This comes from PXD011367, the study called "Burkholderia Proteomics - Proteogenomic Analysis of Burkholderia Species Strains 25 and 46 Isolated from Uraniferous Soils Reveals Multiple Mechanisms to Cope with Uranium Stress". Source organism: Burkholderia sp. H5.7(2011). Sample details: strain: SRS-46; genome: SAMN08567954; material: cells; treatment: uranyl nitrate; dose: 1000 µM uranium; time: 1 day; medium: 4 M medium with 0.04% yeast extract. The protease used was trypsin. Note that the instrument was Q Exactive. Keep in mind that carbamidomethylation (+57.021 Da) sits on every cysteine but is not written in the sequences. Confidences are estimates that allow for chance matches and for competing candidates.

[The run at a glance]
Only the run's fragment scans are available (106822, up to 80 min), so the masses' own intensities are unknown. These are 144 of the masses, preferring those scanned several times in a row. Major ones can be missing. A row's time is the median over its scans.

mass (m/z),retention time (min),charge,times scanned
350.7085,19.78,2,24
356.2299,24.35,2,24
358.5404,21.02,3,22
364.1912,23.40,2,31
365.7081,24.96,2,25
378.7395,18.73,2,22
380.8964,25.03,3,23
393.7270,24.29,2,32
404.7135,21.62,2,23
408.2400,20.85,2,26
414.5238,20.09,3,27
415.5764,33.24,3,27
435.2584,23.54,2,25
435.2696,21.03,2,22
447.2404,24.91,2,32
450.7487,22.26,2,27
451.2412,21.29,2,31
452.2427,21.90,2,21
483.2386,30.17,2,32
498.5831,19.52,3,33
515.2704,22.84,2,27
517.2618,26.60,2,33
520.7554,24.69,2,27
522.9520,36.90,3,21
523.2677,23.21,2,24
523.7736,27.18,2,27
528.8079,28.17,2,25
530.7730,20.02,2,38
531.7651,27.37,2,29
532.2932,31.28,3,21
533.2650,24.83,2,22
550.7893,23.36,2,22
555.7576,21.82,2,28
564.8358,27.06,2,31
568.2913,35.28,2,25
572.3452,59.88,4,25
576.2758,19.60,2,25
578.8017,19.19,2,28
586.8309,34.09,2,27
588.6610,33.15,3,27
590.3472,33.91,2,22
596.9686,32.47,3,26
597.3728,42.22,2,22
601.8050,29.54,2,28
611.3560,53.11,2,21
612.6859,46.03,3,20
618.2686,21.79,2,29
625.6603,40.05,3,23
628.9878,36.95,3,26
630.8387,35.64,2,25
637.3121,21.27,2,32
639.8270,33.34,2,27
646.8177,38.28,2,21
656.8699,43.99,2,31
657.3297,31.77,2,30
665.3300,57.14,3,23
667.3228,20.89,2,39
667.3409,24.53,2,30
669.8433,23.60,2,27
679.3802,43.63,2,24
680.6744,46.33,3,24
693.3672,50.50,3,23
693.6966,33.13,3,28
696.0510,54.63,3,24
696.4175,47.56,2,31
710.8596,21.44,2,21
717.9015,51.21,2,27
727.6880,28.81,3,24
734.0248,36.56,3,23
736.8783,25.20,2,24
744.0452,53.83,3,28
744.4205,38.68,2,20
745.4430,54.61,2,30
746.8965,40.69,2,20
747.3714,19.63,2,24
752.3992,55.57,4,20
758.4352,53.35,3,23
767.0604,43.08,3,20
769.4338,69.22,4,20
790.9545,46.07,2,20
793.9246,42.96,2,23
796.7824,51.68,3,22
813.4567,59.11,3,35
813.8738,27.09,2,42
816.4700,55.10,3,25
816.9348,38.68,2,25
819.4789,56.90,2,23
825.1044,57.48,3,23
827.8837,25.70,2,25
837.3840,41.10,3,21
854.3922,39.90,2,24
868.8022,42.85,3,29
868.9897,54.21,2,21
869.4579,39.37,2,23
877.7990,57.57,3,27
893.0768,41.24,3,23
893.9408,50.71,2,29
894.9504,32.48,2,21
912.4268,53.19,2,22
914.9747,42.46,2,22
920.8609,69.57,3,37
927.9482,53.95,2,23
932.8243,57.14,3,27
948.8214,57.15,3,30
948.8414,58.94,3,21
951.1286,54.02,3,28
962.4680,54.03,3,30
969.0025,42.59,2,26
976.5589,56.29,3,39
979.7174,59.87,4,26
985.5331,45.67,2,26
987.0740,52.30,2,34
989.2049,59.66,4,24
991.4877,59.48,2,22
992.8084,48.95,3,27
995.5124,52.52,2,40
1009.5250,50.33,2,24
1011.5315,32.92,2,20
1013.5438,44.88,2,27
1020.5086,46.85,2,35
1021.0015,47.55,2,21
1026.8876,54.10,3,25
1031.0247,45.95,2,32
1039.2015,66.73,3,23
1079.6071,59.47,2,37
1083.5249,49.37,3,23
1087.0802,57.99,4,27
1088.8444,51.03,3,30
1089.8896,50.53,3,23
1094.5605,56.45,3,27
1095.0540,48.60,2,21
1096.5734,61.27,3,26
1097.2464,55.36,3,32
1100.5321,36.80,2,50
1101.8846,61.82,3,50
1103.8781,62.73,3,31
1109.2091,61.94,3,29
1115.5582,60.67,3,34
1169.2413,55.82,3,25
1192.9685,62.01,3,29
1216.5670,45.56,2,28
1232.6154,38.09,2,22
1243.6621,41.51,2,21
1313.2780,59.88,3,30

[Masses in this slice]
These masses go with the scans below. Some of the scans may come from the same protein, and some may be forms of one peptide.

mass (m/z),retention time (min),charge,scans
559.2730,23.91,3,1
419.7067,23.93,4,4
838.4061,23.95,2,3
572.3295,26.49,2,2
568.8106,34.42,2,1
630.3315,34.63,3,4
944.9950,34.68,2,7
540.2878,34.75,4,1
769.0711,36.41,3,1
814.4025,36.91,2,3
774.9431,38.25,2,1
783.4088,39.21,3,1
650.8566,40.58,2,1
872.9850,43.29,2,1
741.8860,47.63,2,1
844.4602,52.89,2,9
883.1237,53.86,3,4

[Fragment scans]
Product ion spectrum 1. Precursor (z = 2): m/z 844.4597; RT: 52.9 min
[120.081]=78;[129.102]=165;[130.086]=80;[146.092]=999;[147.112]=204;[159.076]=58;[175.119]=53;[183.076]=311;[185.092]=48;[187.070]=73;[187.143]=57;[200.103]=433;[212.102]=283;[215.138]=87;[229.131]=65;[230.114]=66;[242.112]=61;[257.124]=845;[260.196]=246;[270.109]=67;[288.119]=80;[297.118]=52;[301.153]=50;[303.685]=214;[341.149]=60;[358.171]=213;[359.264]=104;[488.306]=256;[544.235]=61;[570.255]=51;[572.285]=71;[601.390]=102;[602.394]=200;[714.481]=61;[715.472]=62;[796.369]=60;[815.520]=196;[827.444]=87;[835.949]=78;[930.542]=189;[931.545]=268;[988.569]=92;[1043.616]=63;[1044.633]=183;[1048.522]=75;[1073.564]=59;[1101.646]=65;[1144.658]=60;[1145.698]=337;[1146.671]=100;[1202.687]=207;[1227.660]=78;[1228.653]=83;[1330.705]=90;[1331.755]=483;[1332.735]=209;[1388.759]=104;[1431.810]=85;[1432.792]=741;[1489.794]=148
Proposed sequence: unassigned

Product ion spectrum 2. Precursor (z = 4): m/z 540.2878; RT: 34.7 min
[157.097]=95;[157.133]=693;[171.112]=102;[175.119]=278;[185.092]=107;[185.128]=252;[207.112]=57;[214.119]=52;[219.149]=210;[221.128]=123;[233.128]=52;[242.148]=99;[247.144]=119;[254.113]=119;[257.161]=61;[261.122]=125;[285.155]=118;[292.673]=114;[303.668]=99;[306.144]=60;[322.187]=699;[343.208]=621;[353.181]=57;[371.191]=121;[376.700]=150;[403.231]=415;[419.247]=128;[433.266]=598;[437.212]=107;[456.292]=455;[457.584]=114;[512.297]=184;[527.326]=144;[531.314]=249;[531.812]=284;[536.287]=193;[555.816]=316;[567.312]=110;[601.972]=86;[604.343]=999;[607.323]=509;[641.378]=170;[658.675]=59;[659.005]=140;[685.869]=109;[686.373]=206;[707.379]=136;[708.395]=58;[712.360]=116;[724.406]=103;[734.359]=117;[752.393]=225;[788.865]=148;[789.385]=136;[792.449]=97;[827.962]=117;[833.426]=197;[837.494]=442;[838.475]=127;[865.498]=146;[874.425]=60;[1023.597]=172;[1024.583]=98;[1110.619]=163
Proposed sequence: ALGLKVTSHDATNDKAVDFR 99%
From: Branched chain amino acid ABC transporter substrate-binding protein (WI38_00455, A0A103D3D0, Burkholderia ubonensis)
Assigned peaks: [(175.119, "y1"), (322.187, "y2"), (437.212, "y3"), (536.287, "y4"), (607.323, "y5"), (788.865, "y14²⁺"), (601.972, "y16³⁺"), (658.675, "y18³⁺"), (185.128, "b2"), (242.148, "b3"), (712.360, "b14²⁺"), (833.426, "y7-NH3"), (157.133, "a2")]

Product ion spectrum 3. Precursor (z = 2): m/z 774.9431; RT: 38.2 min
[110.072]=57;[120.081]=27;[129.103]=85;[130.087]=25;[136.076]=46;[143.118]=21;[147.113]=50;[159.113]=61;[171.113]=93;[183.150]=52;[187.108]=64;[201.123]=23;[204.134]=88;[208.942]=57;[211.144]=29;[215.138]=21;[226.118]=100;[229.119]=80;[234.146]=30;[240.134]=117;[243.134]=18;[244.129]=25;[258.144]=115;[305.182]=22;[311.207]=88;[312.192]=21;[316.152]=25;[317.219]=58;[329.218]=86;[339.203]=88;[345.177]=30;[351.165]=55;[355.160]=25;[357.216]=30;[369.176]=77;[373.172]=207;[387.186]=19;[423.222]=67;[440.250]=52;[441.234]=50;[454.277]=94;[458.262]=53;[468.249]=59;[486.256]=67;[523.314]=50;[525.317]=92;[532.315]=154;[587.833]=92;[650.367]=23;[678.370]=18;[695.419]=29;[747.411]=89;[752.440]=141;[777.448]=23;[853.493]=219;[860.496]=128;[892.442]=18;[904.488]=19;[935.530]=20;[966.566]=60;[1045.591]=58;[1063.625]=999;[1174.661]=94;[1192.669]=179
Proposed sequence: IGSVEPLTGGIAHLGK 99%
From: Branched chain amino acid ABC transporter substrate-binding protein (WI38_00455, A0A103D3D0, Burkholderia ubonensis)
Assigned peaks: [(147.113, "y1"), (204.134, "y2"), (317.219, "y3"), (454.277, "y4"), (525.317, "y5"), (695.419, "y7"), (752.440, "y8"), (853.493, "y9"), (966.566, "y10"), (1063.625, "y11"), (532.315, "y11²⁺"), (1192.669, "y12"), (171.113, "b2"), (258.144, "b3"), (357.216, "b4"), (486.256, "b5"), (129.103, "y1-H2O"), (130.087, "y1-NH3"), (187.108, "y2-NH3"), (523.314, "y11-H2O²⁺"), (1174.661, "y12-H2O"), (587.833, "y12-H2O²⁺"), (240.134, "b3-H2O"), (339.203, "b4-H2O"), (468.249, "b5-H2O"), (143.118, "a2"), (329.218, "a4"), (458.262, "a5"), (183.150, "int(PL-CO)"), (201.123, "int(VE-CO)"), (211.144, "int(PL)"), (215.138, "int(LT)"), (226.118, "int(GSV-H2O)"), (229.119, "int(VE)"), (244.129, "int(GSV)"), (312.192, "int(PLT)"), (316.152, "int(SVE)"), (373.172, "int(GSVE)"), (441.234, "int(EPLT)"), (110.072, "H immonium")]

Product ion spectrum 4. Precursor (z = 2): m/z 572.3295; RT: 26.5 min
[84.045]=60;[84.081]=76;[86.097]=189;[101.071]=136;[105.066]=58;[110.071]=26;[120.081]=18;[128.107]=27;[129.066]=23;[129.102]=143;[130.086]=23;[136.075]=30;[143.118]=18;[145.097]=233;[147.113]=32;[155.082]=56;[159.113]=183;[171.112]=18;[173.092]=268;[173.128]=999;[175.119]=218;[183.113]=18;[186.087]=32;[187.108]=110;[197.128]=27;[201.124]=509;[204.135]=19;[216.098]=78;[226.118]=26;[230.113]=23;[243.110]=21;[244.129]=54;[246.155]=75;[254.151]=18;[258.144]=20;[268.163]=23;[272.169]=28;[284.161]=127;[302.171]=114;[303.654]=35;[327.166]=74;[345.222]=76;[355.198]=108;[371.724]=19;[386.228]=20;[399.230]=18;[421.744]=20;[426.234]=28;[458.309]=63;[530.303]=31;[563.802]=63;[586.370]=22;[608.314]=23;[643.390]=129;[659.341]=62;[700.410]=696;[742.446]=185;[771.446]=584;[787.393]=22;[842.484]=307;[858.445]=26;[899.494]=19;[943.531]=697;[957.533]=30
Proposed sequence: LSTALANLGQR 35%; alternatively LSTAALNLGQR 10%; alternatively none of these 55%
The peaks leave doubt about the order of one residue pair.
From: Carrier domain-containing protein (WJ68_05660, A0ABD4E672, Burkholderia ubonensis), if the peptide is right
Assigned peaks (best match): [(175.119, "y1"), (771.446, "y7"), (386.228, "y7²⁺"), (842.484, "y8"), (421.744, "y8²⁺"), (943.531, "y9"), (201.124, "b2"), (302.171, "b3"), (183.113, "b2-H2O"), (284.161, "b3-H2O"), (355.198, "b4-H2O"), (173.128, "a2"), (143.118, "int(LG-CO)"), (145.097, "int(TA-CO)"), (155.082, "int(TA-H2O)"), (171.112, "int(LG)"), (173.092, "int(TA)"), (186.087, "int(AN)"), (84.045, "Q-NH3 immonium"), (86.097, "L/I immonium"), (101.071, "Q immonium")]

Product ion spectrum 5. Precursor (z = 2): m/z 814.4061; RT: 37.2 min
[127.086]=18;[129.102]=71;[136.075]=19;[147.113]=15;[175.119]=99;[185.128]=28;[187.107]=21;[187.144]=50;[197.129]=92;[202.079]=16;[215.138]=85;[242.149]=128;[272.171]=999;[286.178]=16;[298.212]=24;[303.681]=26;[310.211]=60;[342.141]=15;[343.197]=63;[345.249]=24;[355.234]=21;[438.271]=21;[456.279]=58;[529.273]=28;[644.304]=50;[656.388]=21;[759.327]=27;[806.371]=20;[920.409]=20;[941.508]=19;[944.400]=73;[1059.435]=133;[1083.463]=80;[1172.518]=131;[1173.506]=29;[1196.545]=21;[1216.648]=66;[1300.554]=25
Proposed sequence: ITLQLDGQDDAADPR 99%
From: Branched chain amino acid ABC transporter substrate-binding protein (WI38_00455, A0A103D3D0, Burkholderia ubonensis)
Assigned peaks: [(175.119, "y1"), (272.171, "y2"), (529.273, "y5"), (644.304, "y6"), (759.327, "y7"), (944.400, "y9"), (1059.435, "y10"), (1172.518, "y11"), (215.138, "b2"), (456.279, "b4"), (197.129, "b2-H2O"), (310.211, "b3-H2O"), (438.271, "b4-H2O"), (187.144, "a2"), (242.149, "int(LQ)"), (343.197, "int(TLQ)"), (355.234, "int(LQL)")]

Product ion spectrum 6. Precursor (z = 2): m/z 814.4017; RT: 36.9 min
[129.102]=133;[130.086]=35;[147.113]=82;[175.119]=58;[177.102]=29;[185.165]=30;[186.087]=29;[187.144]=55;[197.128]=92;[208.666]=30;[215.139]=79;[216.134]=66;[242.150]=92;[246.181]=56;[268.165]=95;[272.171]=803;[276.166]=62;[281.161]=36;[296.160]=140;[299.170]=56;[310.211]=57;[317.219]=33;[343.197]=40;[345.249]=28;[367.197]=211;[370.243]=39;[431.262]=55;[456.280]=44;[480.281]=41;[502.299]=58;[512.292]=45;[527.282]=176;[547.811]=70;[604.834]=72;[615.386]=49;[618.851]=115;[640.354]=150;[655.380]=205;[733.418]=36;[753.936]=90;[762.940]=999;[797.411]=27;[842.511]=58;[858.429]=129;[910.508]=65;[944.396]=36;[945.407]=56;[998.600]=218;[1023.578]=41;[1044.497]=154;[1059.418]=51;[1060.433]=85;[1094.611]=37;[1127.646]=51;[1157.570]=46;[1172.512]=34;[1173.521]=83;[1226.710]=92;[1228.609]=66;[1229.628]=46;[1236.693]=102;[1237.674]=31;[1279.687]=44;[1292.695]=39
The same precursor as scan 5 and at about the same time. The peaks in common include that scan's b2, b4, y1, y2, y9, y10 and y11.
Proposed sequence: ITLQLDGQDDAADPR 90%
From: Branched chain amino acid ABC transporter substrate-binding protein (WI38_00455, A0A103D3D0, Burkholderia ubonensis)
Assigned peaks: [(175.119, "y1"), (272.171, "y2"), (944.396, "y9"), (1059.418, "y10"), (1172.512, "y11"), (215.139, "b2"), (456.280, "b4"), (197.128, "b2-H2O"), (310.211, "b3-H2O"), (187.144, "a2"), (343.197, "int(TLQ)")]

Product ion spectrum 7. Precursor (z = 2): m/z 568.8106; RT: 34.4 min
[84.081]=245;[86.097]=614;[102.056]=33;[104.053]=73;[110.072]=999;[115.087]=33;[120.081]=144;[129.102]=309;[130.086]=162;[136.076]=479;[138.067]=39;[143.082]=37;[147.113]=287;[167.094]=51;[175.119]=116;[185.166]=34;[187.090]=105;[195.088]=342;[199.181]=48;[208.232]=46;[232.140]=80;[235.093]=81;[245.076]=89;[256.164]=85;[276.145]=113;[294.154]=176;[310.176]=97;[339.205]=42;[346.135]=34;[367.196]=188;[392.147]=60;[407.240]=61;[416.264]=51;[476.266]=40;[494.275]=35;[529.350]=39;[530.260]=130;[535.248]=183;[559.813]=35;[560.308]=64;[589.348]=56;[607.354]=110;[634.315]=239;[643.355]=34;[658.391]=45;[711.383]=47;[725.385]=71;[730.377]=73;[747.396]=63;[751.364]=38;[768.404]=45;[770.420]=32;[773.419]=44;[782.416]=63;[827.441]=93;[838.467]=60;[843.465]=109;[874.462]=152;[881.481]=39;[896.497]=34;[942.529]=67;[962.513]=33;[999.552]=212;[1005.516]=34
Proposed sequence: HGVISLYGYK 70%; alternatively HGVISIYGYK 30%
Leucine and isoleucine cannot be told apart here.
From: Branched chain amino acid ABC transporter substrate-binding protein (WI38_00455, A0A103D3D0, Burkholderia ubonensis)
Assigned peaks (best match): [(147.113, "y1"), (310.176, "y2"), (367.196, "y3"), (530.260, "y4"), (730.377, "y6"), (843.465, "y7"), (942.529, "y8"), (999.552, "y9"), (195.088, "b2"), (294.154, "b3"), (407.240, "b4"), (494.275, "b5"), (607.354, "b6"), (770.420, "b7"), (827.441, "b8"), (129.102, "y1-H2O"), (130.086, "y1-NH3"), (276.145, "b3-H2O"), (476.266, "b5-H2O"), (589.348, "b6-H2O"), (167.094, "a2"), (84.081, "K-NH3 immonium"), (86.097, "L/I immonium"), (110.072, "H immonium"), (136.076, "Y immonium")]

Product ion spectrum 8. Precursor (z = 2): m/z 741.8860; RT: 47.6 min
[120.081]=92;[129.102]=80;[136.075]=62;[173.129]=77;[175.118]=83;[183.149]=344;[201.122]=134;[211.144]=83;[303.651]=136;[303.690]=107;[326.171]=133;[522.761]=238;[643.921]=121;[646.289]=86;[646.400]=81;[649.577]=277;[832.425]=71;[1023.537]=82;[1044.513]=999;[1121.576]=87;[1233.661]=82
Proposed sequence: DLPLPDNMEIVAR 40%; alternatively DIPLPDNMEIVAR 40%; alternatively none of these 20%
Leucine and isoleucine cannot be told apart here.
From: Transporter associated domain protein (DM43_1377, A0AA88YWS6, Burkholderia cepacia)
Assigned peaks (best match): [(175.118, "y1"), (832.425, "y7"), (1044.513, "y9"), (522.761, "y9²⁺"), (326.171, "b3"), (201.122, "a2"), (183.149, "int(LP-CO)"), (211.144, "int(LP)")]

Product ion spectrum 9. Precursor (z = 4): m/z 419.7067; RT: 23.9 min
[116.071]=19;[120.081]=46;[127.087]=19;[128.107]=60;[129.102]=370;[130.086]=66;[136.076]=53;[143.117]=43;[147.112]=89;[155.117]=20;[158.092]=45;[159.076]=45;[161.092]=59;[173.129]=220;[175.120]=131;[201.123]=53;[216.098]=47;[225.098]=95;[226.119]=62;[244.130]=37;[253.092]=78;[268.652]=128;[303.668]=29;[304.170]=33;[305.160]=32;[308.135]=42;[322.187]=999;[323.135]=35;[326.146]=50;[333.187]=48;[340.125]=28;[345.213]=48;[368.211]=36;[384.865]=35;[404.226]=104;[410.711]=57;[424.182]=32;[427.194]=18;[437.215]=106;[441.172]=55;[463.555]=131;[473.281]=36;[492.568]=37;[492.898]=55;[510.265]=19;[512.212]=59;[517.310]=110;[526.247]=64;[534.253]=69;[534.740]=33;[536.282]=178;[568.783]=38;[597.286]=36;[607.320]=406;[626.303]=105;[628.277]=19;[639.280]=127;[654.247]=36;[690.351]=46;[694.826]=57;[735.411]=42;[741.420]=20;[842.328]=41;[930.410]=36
Against scan 2, the neutral mass is about 482.32 Da lighter. Shared peaks include that scan's y1, y2, y3, y4 and y5.
Proposed sequence: VTSHDATNDKAVDFR 99%
From: Branched chain amino acid ABC transporter substrate-binding protein (WI38_00455, A0A103D3D0, Burkholderia ubonensis)
Assigned peaks: [(175.120, "y1"), (322.187, "y2"), (437.215, "y3"), (536.282, "y4"), (607.320, "y5"), (735.411, "y6"), (368.211, "y6²⁺"), (568.783, "y10²⁺"), (626.303, "y11²⁺"), (694.826, "y12²⁺"), (463.555, "y12³⁺"), (492.568, "y13³⁺"), (526.247, "y14³⁺"), (201.123, "b2"), (158.092, "y1-NH3"), (305.160, "y2-NH3"), (173.129, "a2"), (216.098, "int(TN)"), (225.098, "int(SH)"), (244.130, "int(DK)"), (253.092, "int(HD)"), (308.135, "int(TSH-H2O)"), (326.146, "int(TSH)"), (340.125, "int(SHD)"), (441.172, "int(TSHD)"), (120.081, "F immonium"), (492.898, "y13³⁺ isotope")]
Further peaks fit a co-eluting peptide: LKGQSQVLATGR [z=3] - y3 333.187, y4 404.226, y5 517.310, b7 741.420

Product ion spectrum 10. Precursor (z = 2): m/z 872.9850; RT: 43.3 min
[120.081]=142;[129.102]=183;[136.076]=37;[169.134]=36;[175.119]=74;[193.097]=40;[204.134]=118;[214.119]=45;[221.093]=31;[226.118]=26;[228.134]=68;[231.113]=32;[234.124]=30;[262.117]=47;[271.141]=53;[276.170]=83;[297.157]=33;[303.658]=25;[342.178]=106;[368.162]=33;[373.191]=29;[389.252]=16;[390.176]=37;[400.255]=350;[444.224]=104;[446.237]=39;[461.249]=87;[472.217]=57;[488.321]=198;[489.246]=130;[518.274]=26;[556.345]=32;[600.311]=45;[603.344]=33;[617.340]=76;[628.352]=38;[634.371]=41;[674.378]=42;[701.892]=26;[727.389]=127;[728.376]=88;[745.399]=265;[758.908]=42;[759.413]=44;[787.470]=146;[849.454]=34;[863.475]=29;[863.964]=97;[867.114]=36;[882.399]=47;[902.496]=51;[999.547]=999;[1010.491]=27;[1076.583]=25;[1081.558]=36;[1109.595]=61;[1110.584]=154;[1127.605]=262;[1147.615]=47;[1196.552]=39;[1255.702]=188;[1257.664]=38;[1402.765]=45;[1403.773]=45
Proposed sequence: no reliable match
Part of the spectrum fits: AGVNFKQPDLADVLTR [z=2] - y1 175.119, b3 228.134, b4 342.178, y3 389.252, y4 488.321, b5 489.246, y5 603.344, b6 617.340, b7 745.399, y7 787.470, y8 902.496, y9 999.547, y10 1127.605, y11 1255.702, y12 1402.765

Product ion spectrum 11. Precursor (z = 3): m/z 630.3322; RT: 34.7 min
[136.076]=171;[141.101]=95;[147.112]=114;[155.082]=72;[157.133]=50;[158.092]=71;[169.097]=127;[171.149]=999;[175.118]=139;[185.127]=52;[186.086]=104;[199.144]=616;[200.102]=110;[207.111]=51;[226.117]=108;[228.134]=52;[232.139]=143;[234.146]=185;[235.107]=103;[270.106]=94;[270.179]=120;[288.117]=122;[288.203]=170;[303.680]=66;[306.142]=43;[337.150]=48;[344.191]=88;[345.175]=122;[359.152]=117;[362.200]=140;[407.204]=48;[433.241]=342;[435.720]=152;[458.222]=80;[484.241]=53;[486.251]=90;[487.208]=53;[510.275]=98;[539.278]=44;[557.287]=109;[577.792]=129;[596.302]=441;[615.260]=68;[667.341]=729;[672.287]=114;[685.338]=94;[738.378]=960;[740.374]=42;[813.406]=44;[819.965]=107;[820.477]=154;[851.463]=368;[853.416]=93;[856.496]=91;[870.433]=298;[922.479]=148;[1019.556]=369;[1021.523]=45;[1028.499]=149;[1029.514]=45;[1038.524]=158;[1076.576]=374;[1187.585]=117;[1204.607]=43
Proposed sequence: VVATDAQQGPALAAYAQSK 99%
From: Branched chain amino acid ABC transporter substrate-binding protein (WI38_00455, A0A103D3D0, Burkholderia ubonensis)
Assigned peaks: [(147.112, "y1"), (234.146, "y2"), (362.200, "y3"), (433.241, "y4"), (596.302, "y5"), (667.341, "y6"), (738.378, "y7"), (851.463, "y8"), (1019.556, "y10"), (510.275, "y10²⁺"), (1076.576, "y11"), (199.144, "b2"), (270.179, "b3"), (486.251, "b5"), (557.287, "b6"), (813.406, "b8"), (870.433, "b9"), (1038.524, "b11"), (344.191, "y3-H2O"), (345.175, "y3-NH3"), (1187.585, "y12-NH3"), (539.278, "b6-H2O"), (853.416, "b9-NH3"), (171.149, "a2"), (141.101, "int(PA-CO)"), (155.082, "int(GP)"), (157.133, "int(AL-CO)"), (158.092, "int(QG-CO)"), (169.097, "int(PA)"), (185.127, "int(AL)"), (186.086, "int(QG)"), (200.102, "int(AQ)"), (207.111, "int(AY-CO)"), (226.117, "int(GPA)"), (235.107, "int(AY)"), (270.106, "int(ATD-H2O)"), (288.117, "int(ATD)"), (136.076, "Y immonium")]

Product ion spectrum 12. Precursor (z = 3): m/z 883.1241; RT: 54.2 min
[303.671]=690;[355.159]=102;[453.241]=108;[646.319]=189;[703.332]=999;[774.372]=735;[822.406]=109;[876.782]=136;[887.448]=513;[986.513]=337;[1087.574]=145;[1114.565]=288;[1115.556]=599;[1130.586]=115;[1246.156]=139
Proposed sequence: QLAVHDAGIIRMPEEIVADDVAAGR selected as M+1 60%; alternatively ETISPAMLKEEFDAVVIAGGSETPR 15%; alternatively none of these 25%
Another sequence also explains some of the peaks.
From: LysR family transcriptional regulator (C5615_07740, A0A2S8IZN9, Burkholderia cepacia), if the peptide is right
Assigned peaks (best match): [(703.332, "y7"), (774.372, "y8"), (986.513, "y10"), (1115.556, "y11"), (453.241, "b9²⁺"), (887.448, "b16²⁺"), (646.319, "b6-H2O"), (822.406, "b15-NH3²⁺"), (876.782, "precursor-H2O³⁺")]

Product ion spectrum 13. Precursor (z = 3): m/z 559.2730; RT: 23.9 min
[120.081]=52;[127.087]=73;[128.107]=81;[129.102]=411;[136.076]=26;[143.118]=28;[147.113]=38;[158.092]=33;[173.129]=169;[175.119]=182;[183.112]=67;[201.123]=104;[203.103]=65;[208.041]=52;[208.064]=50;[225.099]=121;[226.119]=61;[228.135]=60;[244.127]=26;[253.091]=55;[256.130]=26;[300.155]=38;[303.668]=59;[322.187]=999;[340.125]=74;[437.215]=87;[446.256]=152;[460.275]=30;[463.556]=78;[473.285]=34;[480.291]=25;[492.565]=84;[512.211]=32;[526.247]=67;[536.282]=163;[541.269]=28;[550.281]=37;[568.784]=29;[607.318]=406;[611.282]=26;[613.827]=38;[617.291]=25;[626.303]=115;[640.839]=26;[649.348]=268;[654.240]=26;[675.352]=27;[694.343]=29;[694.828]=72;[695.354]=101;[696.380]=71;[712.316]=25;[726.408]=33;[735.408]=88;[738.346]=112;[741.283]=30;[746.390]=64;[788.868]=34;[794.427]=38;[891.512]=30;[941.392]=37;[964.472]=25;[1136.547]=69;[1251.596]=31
Same neutral mass as scan 9, in a different charge state and at about the same time. Recurring here: that scan's y4, y5, y6, y10²⁺, y11²⁺, y12²⁺, y12³⁺ and y13³⁺.
Proposed sequence: VTSHDATNDKAVDFR 99%
From: Branched chain amino acid ABC transporter substrate-binding protein (WI38_00455, A0A103D3D0, Burkholderia ubonensis)
Assigned peaks: [(175.119, "y1"), (322.187, "y2"), (437.215, "y3"), (536.282, "y4"), (607.318, "y5"), (735.408, "y6"), (964.472, "y8"), (568.784, "y10²⁺"), (1251.596, "y11"), (626.303, "y11²⁺"), (694.828, "y12²⁺"), (463.556, "y12³⁺"), (738.346, "y13²⁺"), (492.565, "y13³⁺"), (788.868, "y14²⁺"), (201.123, "b2"), (611.282, "b6"), (712.316, "b7"), (941.392, "b9"), (158.092, "y1-NH3"), (617.291, "y11-H2O²⁺"), (183.112, "b2-H2O"), (526.247, "b10-H2O²⁺"), (173.129, "a2"), (225.099, "int(SH)"), (244.127, "int(DK)"), (253.091, "int(HD)"), (340.125, "int(SHD)"), (120.081, "F immonium")]

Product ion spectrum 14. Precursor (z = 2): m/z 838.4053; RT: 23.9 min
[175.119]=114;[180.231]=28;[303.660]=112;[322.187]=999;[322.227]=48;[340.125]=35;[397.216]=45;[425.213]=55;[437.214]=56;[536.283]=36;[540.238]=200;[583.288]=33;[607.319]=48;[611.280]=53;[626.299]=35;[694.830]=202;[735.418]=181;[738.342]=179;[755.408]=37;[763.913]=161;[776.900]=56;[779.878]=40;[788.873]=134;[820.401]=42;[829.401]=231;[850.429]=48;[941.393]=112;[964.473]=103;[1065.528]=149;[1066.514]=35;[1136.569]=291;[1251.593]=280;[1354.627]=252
The same neutral mass as scan 13, in a different charge state and at about the same time. Recurring here: scan 13's y5, y6, y8, y11, y11²⁺, y12²⁺, y13²⁺ and y14²⁺.
Proposed sequence: VTSHDATNDKAVDFR 99%
From: Branched chain amino acid ABC transporter substrate-binding protein (WI38_00455, A0A103D3D0, Burkholderia ubonensis)
Assigned peaks: [(175.119, "y1"), (322.187, "y2"), (437.214, "y3"), (536.283, "y4"), (607.319, "y5"), (735.418, "y6"), (850.429, "y7"), (964.473, "y8"), (1065.528, "y9"), (1136.569, "y10"), (1251.593, "y11"), (626.299, "y11²⁺"), (694.830, "y12²⁺"), (738.342, "y13²⁺"), (788.873, "y14²⁺"), (425.213, "b4"), (540.238, "b5"), (611.280, "b6"), (941.393, "b9"), (1354.627, "b13"), (779.878, "y14-H2O²⁺"), (397.216, "a4"), (829.401, "precursor-H2O²⁺"), (340.125, "int(SHD)")]

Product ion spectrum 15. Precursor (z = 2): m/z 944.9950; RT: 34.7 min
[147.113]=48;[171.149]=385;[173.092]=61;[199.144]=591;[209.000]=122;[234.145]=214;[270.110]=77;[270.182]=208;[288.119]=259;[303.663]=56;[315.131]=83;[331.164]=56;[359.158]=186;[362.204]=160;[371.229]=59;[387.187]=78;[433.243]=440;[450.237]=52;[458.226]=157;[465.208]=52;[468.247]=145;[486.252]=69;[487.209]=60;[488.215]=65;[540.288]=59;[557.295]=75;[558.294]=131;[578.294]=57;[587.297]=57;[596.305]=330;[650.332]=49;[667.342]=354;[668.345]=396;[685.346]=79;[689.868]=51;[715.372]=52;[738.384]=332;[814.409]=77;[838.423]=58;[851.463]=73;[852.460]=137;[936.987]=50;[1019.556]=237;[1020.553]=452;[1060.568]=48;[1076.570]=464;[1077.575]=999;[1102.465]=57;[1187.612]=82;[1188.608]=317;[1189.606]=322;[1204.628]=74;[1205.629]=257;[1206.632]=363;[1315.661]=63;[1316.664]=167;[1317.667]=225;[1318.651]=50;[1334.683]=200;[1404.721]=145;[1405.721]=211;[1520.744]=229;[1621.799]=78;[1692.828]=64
Same neutral mass as scan 11, in a different charge state and at about the same time. Shared peaks include that scan's y3, y4, y5, y6, y7, y8, y10 and y11.
Proposed sequence: VVATDAQQGPALAAYAQSK 99%
From: Branched chain amino acid ABC transporter substrate-binding protein (WI38_00455, A0A103D3D0, Burkholderia ubonensis)
Assigned peaks: [(147.113, "y1"), (234.145, "y2"), (362.204, "y3"), (433.243, "y4"), (596.305, "y5"), (667.342, "y6"), (738.384, "y7"), (851.463, "y8"), (1019.556, "y10"), (1076.570, "y11"), (1204.628, "y12"), (199.144, "b2"), (270.182, "b3"), (371.229, "b4"), (486.252, "b5"), (557.295, "b6"), (685.346, "b7"), (578.294, "y5-H2O"), (1187.612, "y12-NH3"), (1315.661, "y13-NH3"), (468.247, "b5-H2O"), (1205.629, "b13-NH3"), (171.149, "a2"), (173.092, "int(AT)"), (270.110, "int(ATD-H2O)"), (288.119, "int(ATD)"), (315.131, "int(DAQ)"), (359.158, "int(ATDA)"), (387.187, "int(VATD)"), (1206.632, "b13-NH3 isotope")]

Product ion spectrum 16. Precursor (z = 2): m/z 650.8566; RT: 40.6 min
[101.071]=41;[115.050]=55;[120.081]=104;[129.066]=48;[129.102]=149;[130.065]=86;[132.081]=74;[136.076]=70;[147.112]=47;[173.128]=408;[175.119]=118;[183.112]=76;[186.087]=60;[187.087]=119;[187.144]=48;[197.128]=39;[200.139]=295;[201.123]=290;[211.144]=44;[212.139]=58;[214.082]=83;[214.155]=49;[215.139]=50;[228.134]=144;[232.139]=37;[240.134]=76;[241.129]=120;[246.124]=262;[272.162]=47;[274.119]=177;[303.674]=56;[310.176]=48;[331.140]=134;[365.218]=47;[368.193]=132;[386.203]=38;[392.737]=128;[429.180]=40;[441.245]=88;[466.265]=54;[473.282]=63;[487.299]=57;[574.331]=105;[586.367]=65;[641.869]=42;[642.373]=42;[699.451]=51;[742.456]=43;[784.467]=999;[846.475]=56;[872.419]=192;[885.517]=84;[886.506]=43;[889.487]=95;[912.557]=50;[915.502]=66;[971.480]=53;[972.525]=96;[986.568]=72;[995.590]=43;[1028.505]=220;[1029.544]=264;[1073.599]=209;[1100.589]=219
Proposed sequence: SLAGGMPLSGVVGR 99%
From: 4-aminobutyrate--2-oxoglutarate transaminase (C5615_14540, A0A2S8ITL9, Burkholderia cepacia)
Assigned peaks: [(175.119, "y1"), (232.139, "y2"), (487.299, "y5"), (574.331, "y6"), (784.467, "y8"), (392.737, "y8²⁺"), (915.502, "y9"), (972.525, "y10"), (1029.544, "y11"), (1100.589, "y12"), (201.123, "b2"), (272.162, "b3"), (386.203, "b5"), (183.112, "b2-H2O"), (368.193, "b5-H2O"), (173.128, "a2"), (101.071, "int(AG-CO)"), (115.050, "int(GG)"), (129.066, "int(AG)"), (186.087, "int(AGG)"), (211.144, "int(PL)")]

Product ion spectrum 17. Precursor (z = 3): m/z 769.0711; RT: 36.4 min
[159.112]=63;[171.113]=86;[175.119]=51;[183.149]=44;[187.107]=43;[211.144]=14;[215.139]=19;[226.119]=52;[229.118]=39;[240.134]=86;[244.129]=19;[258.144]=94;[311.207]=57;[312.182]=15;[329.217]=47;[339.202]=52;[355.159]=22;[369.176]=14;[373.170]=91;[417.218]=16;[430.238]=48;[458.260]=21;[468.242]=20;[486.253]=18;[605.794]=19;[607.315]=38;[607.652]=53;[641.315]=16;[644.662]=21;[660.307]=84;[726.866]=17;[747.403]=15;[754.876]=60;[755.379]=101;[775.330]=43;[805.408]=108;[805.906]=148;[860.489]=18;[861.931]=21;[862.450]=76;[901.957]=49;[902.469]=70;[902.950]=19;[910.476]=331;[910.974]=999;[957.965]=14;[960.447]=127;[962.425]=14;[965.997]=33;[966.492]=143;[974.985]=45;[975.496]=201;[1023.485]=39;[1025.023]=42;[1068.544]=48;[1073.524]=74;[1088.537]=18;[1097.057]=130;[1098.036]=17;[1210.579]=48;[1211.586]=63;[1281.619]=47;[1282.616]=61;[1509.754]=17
Against scan 3, the neutral mass is about 756.32 Da heavier. The peaks in common include that scan's b2, b3 and b5. Shifted by that mass, divided by the ion's charge: scan 3's y2 to 960.447 (y9 here), y3 to 1073.524 (y10 here), y4 to 1210.579 (y11 here), y5 to 1281.619 (y12 here), y11²⁺ to 910.476 (y18²⁺ here).
Proposed sequence: IGSVEPLTGGIAHLGKDNENGAR 99%
From: Branched chain amino acid ABC transporter substrate-binding protein (WI38_00455, A0A103D3D0, Burkholderia ubonensis)
Assigned peaks: [(175.119, "y1"), (417.218, "y4"), (660.307, "y6"), (775.330, "y7"), (960.447, "y9"), (1073.524, "y10"), (1210.579, "y11"), (605.794, "y11²⁺"), (1281.619, "y12"), (641.315, "y12²⁺"), (754.876, "y15²⁺"), (805.408, "y16²⁺"), (861.931, "y17²⁺"), (910.476, "y18²⁺"), (974.985, "y19²⁺"), (171.113, "b2"), (258.144, "b3"), (486.253, "b5"), (901.957, "y18-NH3²⁺"), (965.997, "y19-H2O²⁺"), (966.492, "y19-NH3²⁺"), (240.134, "b3-H2O"), (339.202, "b4-H2O"), (468.242, "b5-H2O"), (458.260, "a5"), (226.119, "int(GSV-H2O)"), (244.129, "int(GSV)"), (373.170, "int(GSVE)"), (755.379, "y15²⁺ isotope"), (805.906, "y16²⁺ isotope"), (1211.586, "y11 isotope"), (1282.616, "y12 isotope")]

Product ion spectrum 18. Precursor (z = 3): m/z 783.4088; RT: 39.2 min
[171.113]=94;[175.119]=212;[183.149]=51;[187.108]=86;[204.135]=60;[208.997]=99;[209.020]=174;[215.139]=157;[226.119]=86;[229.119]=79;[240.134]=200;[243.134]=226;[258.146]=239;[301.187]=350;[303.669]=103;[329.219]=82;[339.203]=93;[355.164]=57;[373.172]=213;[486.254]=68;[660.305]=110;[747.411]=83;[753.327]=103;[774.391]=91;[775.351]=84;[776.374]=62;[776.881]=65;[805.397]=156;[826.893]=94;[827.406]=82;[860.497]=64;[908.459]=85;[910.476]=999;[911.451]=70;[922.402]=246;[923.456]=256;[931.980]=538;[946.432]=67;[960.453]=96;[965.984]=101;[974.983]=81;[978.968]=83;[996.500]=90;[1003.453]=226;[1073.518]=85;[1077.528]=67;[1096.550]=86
Proposed sequence: IGSVEPLTGGIAHLGK(+43.01)DNENGAR 35%; alternatively none of these 65%
From: Branched chain amino acid ABC transporter substrate-binding protein (WI38_00455, A0A103D3D0, Burkholderia ubonensis), if the peptide is right
Assigned peaks: [(175.119, "y1"), (660.305, "y6"), (946.432, "y8"), (1003.453, "y9"), (776.374, "y15²⁺"), (826.893, "y16²⁺"), (931.980, "y18²⁺"), (996.500, "y19²⁺"), (171.113, "b2"), (258.146, "b3"), (486.254, "b5"), (923.456, "y18-NH3²⁺"), (240.134, "b3-H2O"), (339.203, "b4-H2O"), (373.172, "int(GSVE)"), (776.881, "y15²⁺ isotope")]

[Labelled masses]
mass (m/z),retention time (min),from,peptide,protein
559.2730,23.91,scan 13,VTSHDATNDKAVDFR,Branched chain amino acid ABC transporter substrate-binding protein (A0A103D3D0)
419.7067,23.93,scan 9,VTSHDATNDKAVDFR,Branched chain amino acid ABC transporter substrate-binding protein (A0A103D3D0)
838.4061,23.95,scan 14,VTSHDATNDKAVDFR,Branched chain amino acid ABC transporter substrate-binding protein (A0A103D3D0)
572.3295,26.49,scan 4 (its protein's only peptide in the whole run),LSTALANLGQR (only a guess),"Carrier domain-containing protein (A0ABD4E672), if the peptide is right (rests on one peptide)"
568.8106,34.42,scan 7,HGVISLYGYK (I or L uncertain),Branched chain amino acid ABC transporter substrate-binding protein (A0A103D3D0)
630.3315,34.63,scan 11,VVATDAQQGPALAAYAQSK,Branched chain amino acid ABC transporter substrate-binding protein (A0A103D3D0)
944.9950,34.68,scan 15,VVATDAQQGPALAAYAQSK,Branched chain amino acid ABC transporter substrate-binding protein (A0A103D3D0)
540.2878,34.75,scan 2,ALGLKVTSHDATNDKAVDFR,Branched chain amino acid ABC transporter substrate-binding protein (A0A103D3D0)
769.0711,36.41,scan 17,IGSVEPLTGGIAHLGKDNENGAR,Branched chain amino acid ABC transporter substrate-binding protein (A0A103D3D0)
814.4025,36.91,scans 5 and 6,ITLQLDGQDDAADPR,Branched chain amino acid ABC transporter substrate-binding protein (A0A103D3D0)
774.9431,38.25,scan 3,IGSVEPLTGGIAHLGK,Branched chain amino acid ABC transporter substrate-binding protein (A0A103D3D0)
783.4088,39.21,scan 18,IGSVEPLTGGIAHLGK(+43.01)DNENGAR (only a guess),"Branched chain amino acid ABC transporter substrate-binding protein (A0A103D3D0), if the peptide is right"
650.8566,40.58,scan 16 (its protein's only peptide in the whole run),SLAGGMPLSGVVGR,4-aminobutyrate--2-oxoglutarate transaminase (A0A2S8ITL9) (rests on one peptide)
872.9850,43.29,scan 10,unknown,-
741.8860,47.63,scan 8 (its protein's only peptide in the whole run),DLPLPDNMEIVAR (I or L uncertain),Transporter associated domain protein (A0AA88YWS6) (rests on one peptide)
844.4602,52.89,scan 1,unknown,-
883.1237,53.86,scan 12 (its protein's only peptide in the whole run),QLAVHDAGIIRMPEEIVADDVAAGR selected as M+1 (uncertain),"LysR family transcriptional regulator (A0A2S8IZN9), if the peptide is right (rests on one peptide)"

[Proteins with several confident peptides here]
- Scans 2, 3, 5, 6, 7, 9, 11, 13, 14, 15 and 17: 7 peptides of Branched chain amino acid ABC transporter substrate-binding protein (WI38_00455, A0A103D3D0, Burkholderia ubonensis). These scans cover residues 37-59, 77-91, 152-170, 198-217 and 363-372 of its 384 residues. Scan 18 may belong here too.